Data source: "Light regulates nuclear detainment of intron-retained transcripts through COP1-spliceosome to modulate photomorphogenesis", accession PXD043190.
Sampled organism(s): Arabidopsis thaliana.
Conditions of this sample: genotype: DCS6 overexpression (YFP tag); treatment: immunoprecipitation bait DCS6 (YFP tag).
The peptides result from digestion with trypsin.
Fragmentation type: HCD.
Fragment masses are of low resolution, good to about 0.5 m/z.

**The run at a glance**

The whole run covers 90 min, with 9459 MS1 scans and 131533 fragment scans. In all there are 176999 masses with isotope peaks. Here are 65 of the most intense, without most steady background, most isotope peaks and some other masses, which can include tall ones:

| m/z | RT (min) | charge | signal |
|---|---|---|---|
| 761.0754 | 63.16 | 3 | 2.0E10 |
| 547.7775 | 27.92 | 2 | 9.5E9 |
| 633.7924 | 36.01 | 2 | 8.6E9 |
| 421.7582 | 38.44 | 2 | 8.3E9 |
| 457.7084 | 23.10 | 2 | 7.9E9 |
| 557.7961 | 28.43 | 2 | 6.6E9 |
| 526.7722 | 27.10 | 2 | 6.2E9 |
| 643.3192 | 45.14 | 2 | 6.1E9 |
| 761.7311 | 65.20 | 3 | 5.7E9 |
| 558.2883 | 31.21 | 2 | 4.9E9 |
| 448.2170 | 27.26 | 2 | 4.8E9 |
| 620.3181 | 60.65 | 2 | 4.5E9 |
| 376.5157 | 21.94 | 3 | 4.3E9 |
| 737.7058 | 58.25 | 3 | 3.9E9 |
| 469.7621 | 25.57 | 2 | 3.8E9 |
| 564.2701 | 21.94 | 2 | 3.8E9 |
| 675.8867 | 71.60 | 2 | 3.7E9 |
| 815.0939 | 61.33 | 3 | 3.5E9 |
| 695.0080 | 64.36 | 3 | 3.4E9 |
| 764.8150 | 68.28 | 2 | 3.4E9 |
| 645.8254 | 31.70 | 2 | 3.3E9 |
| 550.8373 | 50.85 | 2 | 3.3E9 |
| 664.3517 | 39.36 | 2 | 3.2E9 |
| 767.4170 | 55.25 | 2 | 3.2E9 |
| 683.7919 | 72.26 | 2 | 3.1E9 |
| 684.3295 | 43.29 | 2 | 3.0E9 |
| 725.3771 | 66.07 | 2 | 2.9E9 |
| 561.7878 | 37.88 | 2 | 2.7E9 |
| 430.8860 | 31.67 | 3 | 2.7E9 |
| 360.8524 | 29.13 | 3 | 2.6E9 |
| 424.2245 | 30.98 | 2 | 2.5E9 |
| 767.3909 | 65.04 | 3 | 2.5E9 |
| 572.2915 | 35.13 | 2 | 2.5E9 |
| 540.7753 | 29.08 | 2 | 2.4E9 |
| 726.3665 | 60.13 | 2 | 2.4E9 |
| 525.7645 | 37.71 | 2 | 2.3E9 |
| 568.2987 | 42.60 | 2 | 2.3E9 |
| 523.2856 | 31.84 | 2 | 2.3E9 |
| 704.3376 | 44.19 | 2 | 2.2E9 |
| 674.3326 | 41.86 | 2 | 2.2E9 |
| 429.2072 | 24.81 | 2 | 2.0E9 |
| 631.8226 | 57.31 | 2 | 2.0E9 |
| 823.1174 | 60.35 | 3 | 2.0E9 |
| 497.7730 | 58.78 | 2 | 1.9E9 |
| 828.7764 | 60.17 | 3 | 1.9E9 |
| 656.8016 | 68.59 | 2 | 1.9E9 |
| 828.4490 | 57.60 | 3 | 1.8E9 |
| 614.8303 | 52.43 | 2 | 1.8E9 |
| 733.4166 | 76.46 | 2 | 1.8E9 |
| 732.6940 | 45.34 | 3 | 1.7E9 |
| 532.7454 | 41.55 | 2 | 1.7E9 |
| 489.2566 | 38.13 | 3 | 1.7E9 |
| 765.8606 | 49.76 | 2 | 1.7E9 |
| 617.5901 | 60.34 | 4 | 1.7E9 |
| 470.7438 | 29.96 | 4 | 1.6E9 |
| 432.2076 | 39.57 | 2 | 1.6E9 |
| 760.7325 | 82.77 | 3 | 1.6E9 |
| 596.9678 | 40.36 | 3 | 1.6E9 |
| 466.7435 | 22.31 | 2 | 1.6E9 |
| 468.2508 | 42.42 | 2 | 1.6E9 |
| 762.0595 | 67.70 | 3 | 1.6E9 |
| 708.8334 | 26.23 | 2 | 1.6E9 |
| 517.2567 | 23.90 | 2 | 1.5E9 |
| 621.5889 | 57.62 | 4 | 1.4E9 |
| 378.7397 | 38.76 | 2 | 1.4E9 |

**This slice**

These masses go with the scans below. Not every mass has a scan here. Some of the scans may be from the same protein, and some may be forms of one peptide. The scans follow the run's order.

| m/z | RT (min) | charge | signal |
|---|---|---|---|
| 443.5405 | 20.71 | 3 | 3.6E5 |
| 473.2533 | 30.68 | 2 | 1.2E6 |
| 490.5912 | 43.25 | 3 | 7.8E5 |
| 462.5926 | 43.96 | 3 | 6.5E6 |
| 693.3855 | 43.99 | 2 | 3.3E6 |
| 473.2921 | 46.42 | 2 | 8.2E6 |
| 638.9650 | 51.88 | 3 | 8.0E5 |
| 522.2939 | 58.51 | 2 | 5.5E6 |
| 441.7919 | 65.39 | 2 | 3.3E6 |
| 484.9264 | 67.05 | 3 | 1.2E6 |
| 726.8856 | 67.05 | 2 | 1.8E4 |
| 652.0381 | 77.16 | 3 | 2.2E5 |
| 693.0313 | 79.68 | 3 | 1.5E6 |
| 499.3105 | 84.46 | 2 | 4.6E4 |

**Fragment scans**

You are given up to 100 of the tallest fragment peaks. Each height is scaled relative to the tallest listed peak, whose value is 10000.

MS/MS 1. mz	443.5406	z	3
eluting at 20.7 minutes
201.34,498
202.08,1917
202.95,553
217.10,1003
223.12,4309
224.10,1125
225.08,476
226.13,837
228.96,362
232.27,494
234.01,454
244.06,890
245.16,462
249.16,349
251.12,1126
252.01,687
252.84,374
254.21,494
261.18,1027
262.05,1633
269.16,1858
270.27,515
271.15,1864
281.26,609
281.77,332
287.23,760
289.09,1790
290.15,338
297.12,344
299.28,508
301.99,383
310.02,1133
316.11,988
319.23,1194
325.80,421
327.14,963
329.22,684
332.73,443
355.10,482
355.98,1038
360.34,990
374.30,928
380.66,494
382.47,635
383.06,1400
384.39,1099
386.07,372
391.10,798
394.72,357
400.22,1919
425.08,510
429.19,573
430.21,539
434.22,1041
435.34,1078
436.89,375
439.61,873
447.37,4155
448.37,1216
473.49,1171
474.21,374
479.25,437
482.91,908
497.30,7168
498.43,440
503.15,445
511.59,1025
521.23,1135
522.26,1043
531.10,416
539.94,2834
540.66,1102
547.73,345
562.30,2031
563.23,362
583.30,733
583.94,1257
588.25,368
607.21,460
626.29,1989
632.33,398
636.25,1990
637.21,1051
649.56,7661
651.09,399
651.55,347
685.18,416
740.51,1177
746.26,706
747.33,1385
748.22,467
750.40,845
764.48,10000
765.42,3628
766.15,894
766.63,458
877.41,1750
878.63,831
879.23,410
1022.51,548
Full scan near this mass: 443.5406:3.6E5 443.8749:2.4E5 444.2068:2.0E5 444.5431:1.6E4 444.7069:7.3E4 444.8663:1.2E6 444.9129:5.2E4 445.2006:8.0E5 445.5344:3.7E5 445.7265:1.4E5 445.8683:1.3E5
Annotation: 360.34: y3, 447.37: y4, 562.30: y5, 649.56: y6, 764.48: y7, 383.06: y7++, 877.41: y8, 439.61: y8++, 482.91: y9++, 511.59: y10++, 539.94: y11++, 251.12: b2, 384.39: b8++, 434.22: b5-H2O, 223.12: a2, 448.37: y4 M+1, 563.23: y5 M+1, 765.42: y7 M+1
Peptide candidates:
1. YSGGSIDSDSGRK (confidence 99%)

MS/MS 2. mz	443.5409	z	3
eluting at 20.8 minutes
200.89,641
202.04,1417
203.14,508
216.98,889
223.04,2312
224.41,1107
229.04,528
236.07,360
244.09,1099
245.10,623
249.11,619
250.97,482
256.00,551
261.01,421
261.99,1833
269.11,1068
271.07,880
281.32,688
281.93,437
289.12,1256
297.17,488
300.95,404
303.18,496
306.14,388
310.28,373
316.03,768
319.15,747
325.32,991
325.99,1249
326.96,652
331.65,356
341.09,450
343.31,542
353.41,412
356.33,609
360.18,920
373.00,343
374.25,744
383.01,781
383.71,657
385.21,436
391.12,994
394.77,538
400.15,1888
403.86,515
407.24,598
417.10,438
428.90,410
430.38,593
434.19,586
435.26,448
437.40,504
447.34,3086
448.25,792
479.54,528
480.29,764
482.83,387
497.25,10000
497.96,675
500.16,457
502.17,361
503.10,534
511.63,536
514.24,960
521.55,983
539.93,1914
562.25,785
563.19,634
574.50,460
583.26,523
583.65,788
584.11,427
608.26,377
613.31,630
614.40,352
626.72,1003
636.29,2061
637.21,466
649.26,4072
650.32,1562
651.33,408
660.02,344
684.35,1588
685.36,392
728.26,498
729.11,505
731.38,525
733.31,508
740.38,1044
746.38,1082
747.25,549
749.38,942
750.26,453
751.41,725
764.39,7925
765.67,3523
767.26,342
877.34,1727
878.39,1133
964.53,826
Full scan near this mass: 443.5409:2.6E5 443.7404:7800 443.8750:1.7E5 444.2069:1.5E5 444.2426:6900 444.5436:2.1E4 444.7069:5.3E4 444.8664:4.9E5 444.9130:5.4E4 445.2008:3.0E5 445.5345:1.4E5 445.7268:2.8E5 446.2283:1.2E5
The same precursor as scan 1 and at about the same time. Shared peaks include that scan's y3, y4, y5, y6, y7, y8 and y11++.
Annotation: 303.18: y2, 360.18: y3, 447.34: y4, 224.41: y4++, 562.25: y5, 649.26: y6, 325.32: y6++, 764.39: y7, 877.34: y8, 964.53: y9, 539.93: y11++, 767.26: b8, 749.38: b8-H2O, 223.04: a2, 448.25: y4 M+1, 650.32: y6 M+1, 750.26: b8-H2O M+1, 878.39: y8 M+1
Peptide candidates:
1. YSGGSIDSDSGRK (confidence 99%)

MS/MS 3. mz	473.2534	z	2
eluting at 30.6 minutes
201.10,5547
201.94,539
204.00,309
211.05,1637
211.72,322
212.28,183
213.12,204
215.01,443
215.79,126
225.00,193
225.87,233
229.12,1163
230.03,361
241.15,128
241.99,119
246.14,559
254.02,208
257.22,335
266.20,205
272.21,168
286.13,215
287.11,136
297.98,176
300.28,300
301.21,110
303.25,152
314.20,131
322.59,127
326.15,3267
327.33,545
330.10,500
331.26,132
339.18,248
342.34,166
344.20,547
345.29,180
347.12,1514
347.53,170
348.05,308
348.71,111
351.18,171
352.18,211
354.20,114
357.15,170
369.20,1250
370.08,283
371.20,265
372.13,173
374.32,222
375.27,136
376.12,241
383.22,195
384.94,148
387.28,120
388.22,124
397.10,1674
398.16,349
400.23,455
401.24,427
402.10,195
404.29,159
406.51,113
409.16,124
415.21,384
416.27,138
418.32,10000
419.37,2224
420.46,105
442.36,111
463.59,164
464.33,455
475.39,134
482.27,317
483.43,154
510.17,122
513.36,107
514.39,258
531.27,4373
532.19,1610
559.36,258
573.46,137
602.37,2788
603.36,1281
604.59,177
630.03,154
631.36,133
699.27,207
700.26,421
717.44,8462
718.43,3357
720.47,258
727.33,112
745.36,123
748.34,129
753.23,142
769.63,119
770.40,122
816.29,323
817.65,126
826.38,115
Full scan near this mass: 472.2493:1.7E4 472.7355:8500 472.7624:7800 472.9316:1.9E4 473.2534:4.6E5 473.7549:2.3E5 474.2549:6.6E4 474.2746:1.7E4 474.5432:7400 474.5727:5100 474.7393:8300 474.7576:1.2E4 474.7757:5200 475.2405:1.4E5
Annotation: 246.14: y2, 347.12: y3, 418.32: y4, 531.27: y5, 602.37: y6, 717.44: y7, 229.12: b2, 344.20: b3, 415.21: b4, 330.10: y3-NH3, 400.23: y4-H2O, 514.39: y5-NH3, 211.05: b2-H2O, 326.15: b3-H2O, 397.10: b4-H2O, 201.10: a2, 398.16: b4-H2O M+1, 416.27: b4 M+1, 419.37: y4 M+1, 532.19: y5 M+1, 603.36: y6 M+1, 718.43: y7 M+1
Peptide candidates:
1. EVDAIATAR (confidence 99%)

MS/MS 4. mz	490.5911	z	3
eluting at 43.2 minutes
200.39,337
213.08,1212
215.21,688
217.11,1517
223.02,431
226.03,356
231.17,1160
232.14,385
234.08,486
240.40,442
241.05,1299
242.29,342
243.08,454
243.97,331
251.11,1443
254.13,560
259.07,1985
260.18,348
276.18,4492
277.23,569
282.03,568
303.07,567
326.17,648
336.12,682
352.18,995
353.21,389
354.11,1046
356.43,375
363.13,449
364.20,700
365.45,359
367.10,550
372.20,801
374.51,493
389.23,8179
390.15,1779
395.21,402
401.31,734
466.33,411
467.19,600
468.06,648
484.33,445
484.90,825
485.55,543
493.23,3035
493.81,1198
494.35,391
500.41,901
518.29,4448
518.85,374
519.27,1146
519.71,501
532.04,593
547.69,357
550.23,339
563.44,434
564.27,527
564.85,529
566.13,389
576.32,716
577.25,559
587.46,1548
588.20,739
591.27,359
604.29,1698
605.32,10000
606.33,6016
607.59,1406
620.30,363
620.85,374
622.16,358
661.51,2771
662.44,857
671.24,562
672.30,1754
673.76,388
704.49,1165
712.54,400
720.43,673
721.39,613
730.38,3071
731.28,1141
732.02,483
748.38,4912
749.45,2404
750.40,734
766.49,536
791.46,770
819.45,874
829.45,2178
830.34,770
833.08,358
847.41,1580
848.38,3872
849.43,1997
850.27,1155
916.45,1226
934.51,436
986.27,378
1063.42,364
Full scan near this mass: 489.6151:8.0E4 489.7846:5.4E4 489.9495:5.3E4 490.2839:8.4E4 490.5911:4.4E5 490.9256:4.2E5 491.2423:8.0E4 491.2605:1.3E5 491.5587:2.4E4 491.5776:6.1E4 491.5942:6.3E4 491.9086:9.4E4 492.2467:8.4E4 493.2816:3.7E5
Annotation: 276.18: y2, 389.23: y3, 518.29: y4, 605.32: y5, 704.49: y6, 791.46: y7, 848.38: y8, 493.23: y9++, 259.07: b2, 372.20: b3, 766.49: b7, 241.05: b2-H2O, 354.11: b3-H2O, 604.29: b5-H2O, 748.38: b7-H2O, 847.41: b8-H2O, 231.17: a2, 390.15: y3 M+1, 749.45: b7-H2O M+1, 849.43: y8 M+1
Peptide candidates:
1. EELLHGSVSEITR (confidence 99%)

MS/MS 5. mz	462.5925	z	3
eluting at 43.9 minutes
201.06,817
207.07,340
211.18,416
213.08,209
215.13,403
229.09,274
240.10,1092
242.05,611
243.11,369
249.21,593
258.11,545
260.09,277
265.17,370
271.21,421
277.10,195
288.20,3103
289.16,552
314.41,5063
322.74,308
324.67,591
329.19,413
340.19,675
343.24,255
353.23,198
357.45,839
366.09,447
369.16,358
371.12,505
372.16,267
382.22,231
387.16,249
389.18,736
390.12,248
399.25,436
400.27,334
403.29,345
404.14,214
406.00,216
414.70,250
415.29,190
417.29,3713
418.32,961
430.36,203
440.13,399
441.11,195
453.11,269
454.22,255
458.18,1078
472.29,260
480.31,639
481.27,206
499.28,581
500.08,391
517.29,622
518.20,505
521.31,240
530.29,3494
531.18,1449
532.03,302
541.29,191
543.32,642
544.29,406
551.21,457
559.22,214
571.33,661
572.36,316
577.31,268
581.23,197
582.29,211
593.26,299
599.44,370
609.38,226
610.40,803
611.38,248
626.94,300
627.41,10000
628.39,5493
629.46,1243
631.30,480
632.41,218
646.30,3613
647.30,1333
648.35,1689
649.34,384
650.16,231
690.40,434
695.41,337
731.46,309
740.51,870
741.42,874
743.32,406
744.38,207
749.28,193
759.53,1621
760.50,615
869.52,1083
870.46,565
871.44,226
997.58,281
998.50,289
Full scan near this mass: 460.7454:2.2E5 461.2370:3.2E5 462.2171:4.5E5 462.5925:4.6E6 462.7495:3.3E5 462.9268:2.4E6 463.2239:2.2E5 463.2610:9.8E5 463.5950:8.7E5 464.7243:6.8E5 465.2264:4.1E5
Annotation: 288.20: y2, 417.29: y3, 530.29: y4, 627.41: y5, 314.41: y5++, 740.51: y6, 869.52: y7, 997.58: y8, 260.09: b3, 389.18: b4, 517.29: b5, 646.30: b6, 759.53: b7, 609.38: y5-H2O, 610.40: y5-NH3, 741.42: b7-H2O, 390.12: b4 M+1, 418.32: y3 M+1, 531.18: y4 M+1, 611.38: y5-NH3 M+1, 647.30: b6 M+1, 760.50: b7 M+1, 870.46: y7 M+1
Peptide candidates:
1. STAEKEIPIELR (confidence 99%)

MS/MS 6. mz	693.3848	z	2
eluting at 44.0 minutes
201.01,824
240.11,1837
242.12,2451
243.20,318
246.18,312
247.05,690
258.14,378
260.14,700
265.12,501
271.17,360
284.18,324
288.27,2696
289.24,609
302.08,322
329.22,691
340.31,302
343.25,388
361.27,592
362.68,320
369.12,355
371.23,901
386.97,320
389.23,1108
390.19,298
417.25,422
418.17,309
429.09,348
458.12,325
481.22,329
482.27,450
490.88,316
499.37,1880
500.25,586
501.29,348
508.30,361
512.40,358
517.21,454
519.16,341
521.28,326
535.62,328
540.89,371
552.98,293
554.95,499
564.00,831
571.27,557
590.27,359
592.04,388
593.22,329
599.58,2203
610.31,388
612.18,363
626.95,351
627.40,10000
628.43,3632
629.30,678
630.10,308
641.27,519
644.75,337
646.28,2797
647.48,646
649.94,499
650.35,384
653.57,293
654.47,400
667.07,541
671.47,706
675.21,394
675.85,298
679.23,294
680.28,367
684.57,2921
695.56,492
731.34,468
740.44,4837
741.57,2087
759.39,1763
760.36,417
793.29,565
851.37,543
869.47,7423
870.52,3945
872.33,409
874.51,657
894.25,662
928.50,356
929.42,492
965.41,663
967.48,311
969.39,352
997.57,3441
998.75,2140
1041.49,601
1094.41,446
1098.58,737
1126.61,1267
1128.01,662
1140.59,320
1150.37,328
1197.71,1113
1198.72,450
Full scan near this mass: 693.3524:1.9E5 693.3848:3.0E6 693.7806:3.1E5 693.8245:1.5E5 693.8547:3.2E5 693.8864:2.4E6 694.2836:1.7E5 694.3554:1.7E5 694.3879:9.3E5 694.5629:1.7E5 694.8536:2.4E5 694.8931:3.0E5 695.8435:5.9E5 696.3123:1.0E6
Same neutral mass as scan 5, in a different charge state and at about the same time. The peaks in common include that scan's b6, b7, y2, y3, y5, y6, y7 and y8.
Annotation: 288.27: y2, 417.25: y3, 627.40: y5, 740.44: y6, 869.47: y7, 997.57: y8, 1126.61: y9, 564.00: y9++, 1197.71: y10, 599.58: y10++, 260.14: b3, 389.23: b4, 517.21: b5, 646.28: b6, 759.39: b7, 1098.58: b10, 271.17: y2-NH3, 242.12: b3-H2O, 361.27: a4, 371.23: b4-H2O or y6++, 499.37: y8++ or b5-H2O, 684.57: prec-H2O++, 390.19: b4 M+1, 628.43: y5 M+1, 647.48: b6 M+1, 741.57: y6 M+1, 760.36: b7 M+1, 870.52: y7 M+1, 998.75: y8 M+1, 1198.72: y10 M+1
Peptide candidates:
1. STAEKEIPIELR (confidence 99%)

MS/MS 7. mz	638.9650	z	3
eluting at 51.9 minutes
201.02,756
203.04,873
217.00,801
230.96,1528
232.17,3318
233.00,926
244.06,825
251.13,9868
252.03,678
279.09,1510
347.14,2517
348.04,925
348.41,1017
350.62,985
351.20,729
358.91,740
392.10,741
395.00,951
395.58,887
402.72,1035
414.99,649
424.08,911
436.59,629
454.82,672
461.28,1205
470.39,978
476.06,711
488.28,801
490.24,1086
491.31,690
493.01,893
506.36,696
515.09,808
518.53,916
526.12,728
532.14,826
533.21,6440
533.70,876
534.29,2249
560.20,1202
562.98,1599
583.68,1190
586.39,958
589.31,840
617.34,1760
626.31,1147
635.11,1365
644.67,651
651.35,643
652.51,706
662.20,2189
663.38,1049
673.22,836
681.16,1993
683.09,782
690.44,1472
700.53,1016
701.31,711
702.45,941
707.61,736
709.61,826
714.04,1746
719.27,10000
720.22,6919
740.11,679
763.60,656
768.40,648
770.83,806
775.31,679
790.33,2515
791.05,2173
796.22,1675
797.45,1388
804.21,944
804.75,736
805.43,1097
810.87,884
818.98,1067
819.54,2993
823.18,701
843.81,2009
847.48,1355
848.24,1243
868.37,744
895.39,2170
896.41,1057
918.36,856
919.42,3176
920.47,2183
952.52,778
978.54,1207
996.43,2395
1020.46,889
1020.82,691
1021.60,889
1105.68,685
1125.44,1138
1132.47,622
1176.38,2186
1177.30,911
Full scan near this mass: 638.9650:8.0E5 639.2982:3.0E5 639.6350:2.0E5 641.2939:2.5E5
Annotation: 232.17: y2, 347.14: y3, 533.21: y5, 662.20: y6, 719.27: y7, 790.33: y8, 919.42: y9, 1020.46: y10, 560.20: y11++, 714.04: y14++, 770.83: y15++, 818.98: y16++, 279.09: b2, 626.31: b5, 895.39: b8, 996.43: b9, 1125.44: b10, 251.13: a2, 768.40: a7, 663.38: y6 M+1, 896.41: b8 M+1, 920.47: y9 M+1
Peptide candidates:
1. DYPLHLGVTEAGEGEDGR (confidence 99%)

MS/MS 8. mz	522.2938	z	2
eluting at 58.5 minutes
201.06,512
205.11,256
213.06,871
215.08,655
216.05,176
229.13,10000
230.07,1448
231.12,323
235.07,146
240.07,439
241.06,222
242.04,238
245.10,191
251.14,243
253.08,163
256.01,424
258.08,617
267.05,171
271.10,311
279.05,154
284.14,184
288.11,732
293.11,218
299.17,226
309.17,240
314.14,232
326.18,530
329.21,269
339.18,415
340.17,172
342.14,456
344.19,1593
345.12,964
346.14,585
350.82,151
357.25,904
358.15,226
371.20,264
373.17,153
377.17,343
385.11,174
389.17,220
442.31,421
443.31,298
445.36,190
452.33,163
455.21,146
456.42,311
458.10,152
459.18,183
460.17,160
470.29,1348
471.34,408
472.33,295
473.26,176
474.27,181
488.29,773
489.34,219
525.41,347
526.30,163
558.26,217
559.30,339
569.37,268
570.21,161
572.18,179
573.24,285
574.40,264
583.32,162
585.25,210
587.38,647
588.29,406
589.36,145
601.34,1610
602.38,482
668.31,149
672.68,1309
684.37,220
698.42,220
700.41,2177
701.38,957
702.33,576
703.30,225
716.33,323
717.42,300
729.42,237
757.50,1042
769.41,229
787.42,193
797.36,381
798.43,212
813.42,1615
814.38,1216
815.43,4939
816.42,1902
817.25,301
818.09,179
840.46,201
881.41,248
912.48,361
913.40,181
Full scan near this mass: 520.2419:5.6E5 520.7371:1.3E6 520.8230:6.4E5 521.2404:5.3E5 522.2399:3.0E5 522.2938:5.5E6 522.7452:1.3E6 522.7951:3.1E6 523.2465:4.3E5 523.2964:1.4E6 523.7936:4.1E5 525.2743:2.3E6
Annotation: 229.13: y2, 344.19: y3, 258.08: b2, 357.25: b3, 470.29: b4, 601.34: b5, 700.41: b6, 815.43: b7, 912.48: b8, 326.18: y3-H2O, 240.07: b2-H2O, 339.18: b3-H2O, 797.36: b7-H2O, 329.21: a3, 442.31: a4, 358.15: b3 M+1, 471.34: b4 M+1, 602.38: b5 M+1, 701.38: b6 M+1, 816.42: b7 M+1, 913.40: b8 M+1
Peptide candidates:
1. KEVIMVDPL (confidence 99%)

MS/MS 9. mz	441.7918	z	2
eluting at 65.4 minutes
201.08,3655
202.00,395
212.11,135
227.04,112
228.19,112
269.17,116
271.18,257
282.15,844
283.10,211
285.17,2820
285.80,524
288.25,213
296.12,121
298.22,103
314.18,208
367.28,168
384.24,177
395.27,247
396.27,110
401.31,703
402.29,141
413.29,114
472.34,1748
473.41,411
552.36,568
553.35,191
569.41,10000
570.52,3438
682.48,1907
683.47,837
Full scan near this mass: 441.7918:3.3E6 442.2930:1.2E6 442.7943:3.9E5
Annotation: 288.25: y2, 401.31: y3, 472.34: y4, 569.41: y5, 285.17: y5++, 682.48: y6, 201.08: b2, 314.18: b3, 271.18: y2-NH3, 552.36: y5-NH3, 402.29: y3 M+1, 473.41: y4 M+1, 553.35: y5-NH3 M+1, 570.52: y5 M+1, 683.47: y6 M+1
Peptide candidates:
1. SLLPALLR (confidence 99%)

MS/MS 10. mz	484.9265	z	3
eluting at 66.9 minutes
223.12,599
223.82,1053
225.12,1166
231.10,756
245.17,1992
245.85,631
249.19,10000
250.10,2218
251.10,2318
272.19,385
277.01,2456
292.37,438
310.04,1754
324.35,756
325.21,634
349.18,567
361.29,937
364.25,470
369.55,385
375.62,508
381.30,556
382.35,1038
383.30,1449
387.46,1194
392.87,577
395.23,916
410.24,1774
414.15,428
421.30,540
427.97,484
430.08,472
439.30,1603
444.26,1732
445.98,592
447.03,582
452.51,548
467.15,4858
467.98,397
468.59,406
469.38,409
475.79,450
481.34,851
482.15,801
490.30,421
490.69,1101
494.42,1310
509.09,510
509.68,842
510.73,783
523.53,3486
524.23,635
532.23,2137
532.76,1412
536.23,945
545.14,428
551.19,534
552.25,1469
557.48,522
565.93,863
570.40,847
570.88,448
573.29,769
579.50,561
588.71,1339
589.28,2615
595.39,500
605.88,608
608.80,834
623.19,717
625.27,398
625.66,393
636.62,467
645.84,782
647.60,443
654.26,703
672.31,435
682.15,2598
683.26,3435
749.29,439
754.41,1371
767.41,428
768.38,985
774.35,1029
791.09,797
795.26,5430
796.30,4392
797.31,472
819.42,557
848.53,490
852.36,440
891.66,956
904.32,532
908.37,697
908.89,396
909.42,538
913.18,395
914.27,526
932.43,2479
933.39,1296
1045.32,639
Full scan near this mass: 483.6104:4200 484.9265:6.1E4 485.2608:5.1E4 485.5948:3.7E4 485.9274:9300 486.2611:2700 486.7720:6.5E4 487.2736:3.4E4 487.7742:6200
Annotation: 245.17: y2, 382.35: y3, 683.26: y6, 754.41: y7, 532.23: y10++, 589.28: y11++, 277.01: b2, 536.23: b10++, 249.19: a2
Peptide candidates:
1. YLLGDHAGMIHLL (confidence 99%)

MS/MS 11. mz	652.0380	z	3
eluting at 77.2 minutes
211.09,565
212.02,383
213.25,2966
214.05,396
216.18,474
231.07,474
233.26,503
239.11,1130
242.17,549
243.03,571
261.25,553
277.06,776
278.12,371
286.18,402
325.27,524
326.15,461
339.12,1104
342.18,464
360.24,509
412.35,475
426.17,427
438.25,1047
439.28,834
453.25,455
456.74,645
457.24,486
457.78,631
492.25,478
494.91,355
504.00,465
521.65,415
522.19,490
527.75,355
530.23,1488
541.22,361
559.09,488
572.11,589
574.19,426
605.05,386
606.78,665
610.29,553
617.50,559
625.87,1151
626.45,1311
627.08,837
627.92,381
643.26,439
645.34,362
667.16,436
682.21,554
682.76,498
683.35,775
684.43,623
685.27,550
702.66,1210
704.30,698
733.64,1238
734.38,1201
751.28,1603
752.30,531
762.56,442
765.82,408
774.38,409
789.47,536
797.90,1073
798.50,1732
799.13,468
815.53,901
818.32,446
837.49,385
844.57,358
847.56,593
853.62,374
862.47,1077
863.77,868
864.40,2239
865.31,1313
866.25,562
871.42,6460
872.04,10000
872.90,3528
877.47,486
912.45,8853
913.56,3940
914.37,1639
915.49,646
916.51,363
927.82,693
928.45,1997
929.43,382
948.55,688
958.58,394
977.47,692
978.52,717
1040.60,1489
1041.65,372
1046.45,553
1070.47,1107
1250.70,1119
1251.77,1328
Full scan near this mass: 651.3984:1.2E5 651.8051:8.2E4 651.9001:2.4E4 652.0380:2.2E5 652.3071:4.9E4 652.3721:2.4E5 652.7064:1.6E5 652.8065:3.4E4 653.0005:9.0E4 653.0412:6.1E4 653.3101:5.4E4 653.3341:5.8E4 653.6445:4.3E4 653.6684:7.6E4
Annotation: 530.23: y4, 645.34: y5, 815.53: y7, 912.45: y8, 456.74: y8++, 1040.60: y9, 1250.70: y11, 625.87: y11++, 733.64: y13++, 797.90: y14++, 871.42: y15++, 928.45: y16++, 213.25: b2, 360.24: b3, 704.30: b6, 862.47: y15-H2O++, 913.56: y8 M+1, 1041.65: y9 M+1
Peptide candidates:
1. VLFETNPLKPLGDLLER (confidence 99%)

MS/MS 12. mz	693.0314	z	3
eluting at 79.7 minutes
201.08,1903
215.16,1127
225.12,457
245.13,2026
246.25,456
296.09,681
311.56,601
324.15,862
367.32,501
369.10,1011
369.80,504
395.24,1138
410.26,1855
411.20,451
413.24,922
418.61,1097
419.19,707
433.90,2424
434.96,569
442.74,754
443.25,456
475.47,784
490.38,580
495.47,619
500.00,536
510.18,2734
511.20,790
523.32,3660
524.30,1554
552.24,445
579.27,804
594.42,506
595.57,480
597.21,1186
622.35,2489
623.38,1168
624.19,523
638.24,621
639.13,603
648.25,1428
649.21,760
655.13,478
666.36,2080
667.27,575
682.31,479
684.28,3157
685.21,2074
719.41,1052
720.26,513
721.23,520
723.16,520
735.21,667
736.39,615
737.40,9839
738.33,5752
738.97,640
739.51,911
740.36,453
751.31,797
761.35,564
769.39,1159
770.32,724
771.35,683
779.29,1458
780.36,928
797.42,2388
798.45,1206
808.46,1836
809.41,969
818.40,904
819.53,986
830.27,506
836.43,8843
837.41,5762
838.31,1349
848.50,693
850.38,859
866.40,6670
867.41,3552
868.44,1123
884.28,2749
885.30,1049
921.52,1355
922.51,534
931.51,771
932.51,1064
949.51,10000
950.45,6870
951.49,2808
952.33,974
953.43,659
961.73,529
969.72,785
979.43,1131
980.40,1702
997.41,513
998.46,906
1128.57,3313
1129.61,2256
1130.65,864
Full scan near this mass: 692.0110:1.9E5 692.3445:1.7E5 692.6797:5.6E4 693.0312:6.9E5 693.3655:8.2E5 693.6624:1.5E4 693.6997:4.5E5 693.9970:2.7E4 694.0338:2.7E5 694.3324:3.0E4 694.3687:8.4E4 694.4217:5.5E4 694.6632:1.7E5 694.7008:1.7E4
Annotation: 245.13: y2, 1128.57: y11, 225.12: b2, 410.26: b4, 523.32: b5, 622.35: b6, 737.40: b7, 369.10: b7++, 836.43: b8, 949.51: b9, 818.40: b8-H2O, 931.51: b9-H2O, 932.51: b9-NH3, 921.52: a9, 719.41: b7-H2O or y14-H2O++, 411.20: b4 M+1, 524.30: b5 M+1, 623.38: b6 M+1, 738.33: b7 M+1, 837.41: b8 M+1, 950.45: b9 M+1, 1129.61: y11 M+1
Peptide candidates:
1. HSNALVDVLPPEADSSISLL (confidence 90%)

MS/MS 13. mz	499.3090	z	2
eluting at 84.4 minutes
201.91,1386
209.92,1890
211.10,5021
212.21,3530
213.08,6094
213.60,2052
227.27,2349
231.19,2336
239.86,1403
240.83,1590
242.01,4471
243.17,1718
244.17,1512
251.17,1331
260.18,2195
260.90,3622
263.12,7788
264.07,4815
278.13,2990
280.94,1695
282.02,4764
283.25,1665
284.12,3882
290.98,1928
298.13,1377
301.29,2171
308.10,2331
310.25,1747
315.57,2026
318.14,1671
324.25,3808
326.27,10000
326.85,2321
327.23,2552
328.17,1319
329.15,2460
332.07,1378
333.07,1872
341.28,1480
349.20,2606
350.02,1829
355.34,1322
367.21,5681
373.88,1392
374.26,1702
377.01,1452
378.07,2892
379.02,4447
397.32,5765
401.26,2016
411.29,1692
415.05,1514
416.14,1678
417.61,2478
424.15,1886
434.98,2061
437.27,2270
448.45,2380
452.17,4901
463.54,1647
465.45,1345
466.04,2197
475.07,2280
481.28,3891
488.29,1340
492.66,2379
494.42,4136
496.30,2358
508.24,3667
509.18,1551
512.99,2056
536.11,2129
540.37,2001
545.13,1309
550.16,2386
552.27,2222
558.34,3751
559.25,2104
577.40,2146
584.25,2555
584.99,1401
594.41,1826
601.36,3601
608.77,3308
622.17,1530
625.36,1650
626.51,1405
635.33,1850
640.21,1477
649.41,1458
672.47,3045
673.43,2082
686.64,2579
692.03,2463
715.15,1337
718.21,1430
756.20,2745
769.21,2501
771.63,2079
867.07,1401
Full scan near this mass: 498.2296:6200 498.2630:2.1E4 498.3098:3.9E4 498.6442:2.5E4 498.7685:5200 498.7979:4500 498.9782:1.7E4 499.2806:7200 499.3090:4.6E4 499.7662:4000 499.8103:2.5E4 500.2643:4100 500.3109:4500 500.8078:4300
Annotation: 278.13: y2, 601.36: y5, 672.47: y6, 213.08: b2, 326.27: b3, 397.32: b4, 494.42: b5
Peptide candidates:
1. VILAPILQM (confidence 95%)

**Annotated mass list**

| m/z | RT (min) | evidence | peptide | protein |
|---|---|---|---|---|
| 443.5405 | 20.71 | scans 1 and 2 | YSGGSIDSDSGRK | CLASP |
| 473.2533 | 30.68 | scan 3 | EVDAIATAR | RPT3 |
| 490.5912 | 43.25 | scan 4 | EELLHGSVSEITR | Conserved oligomeric Golgi complex subunit 2 (A0A7G2F0N3) |
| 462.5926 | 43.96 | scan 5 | STAEKEIPIELR | 3-hydroxyacyl-[acyl-carrier-protein] dehydratase (Q9LX13) |
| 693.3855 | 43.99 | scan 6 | STAEKEIPIELR | 3-hydroxyacyl-[acyl-carrier-protein] dehydratase (Q9LX13) |
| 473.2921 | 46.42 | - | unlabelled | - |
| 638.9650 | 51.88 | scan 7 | DYPLHLGVTEAGEGEDGR | ISPG |
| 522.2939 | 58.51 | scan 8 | KEVIMVDPL | hypothetical protein (A0A7G2F1K9) |
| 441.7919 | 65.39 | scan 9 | SLLPALLR | CLASP |
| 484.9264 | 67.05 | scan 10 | YLLGDHAGMIHLL | DDB1A |
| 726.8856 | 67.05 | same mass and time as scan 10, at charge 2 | YLLGDHAGMIHLL | DDB1A |
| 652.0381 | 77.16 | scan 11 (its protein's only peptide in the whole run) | VLFETNPLKPLGDLLER | ATP synthase subunit B (F4KGT2) (rests on one peptide) |
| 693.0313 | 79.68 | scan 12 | HSNALVDVLPPEADSSISLL | RPT3 |
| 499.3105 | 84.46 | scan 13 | VILAPILQM | CLASP |

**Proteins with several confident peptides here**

- Scans 1, 2, 9 and 13: 3 peptides of CLIP-associated protein (CLASP, Q8RWY6). These scans cover residues 159-167, 912-919 and 1068-1080 of its 1439 residues.
- Scans 3 and 12: 2 peptides of 26S proteasome regulatory subunit 6B homolog (RPT3, Q9SEI4). These scans cover residues 125-144 and 256-264 of its 408 residues.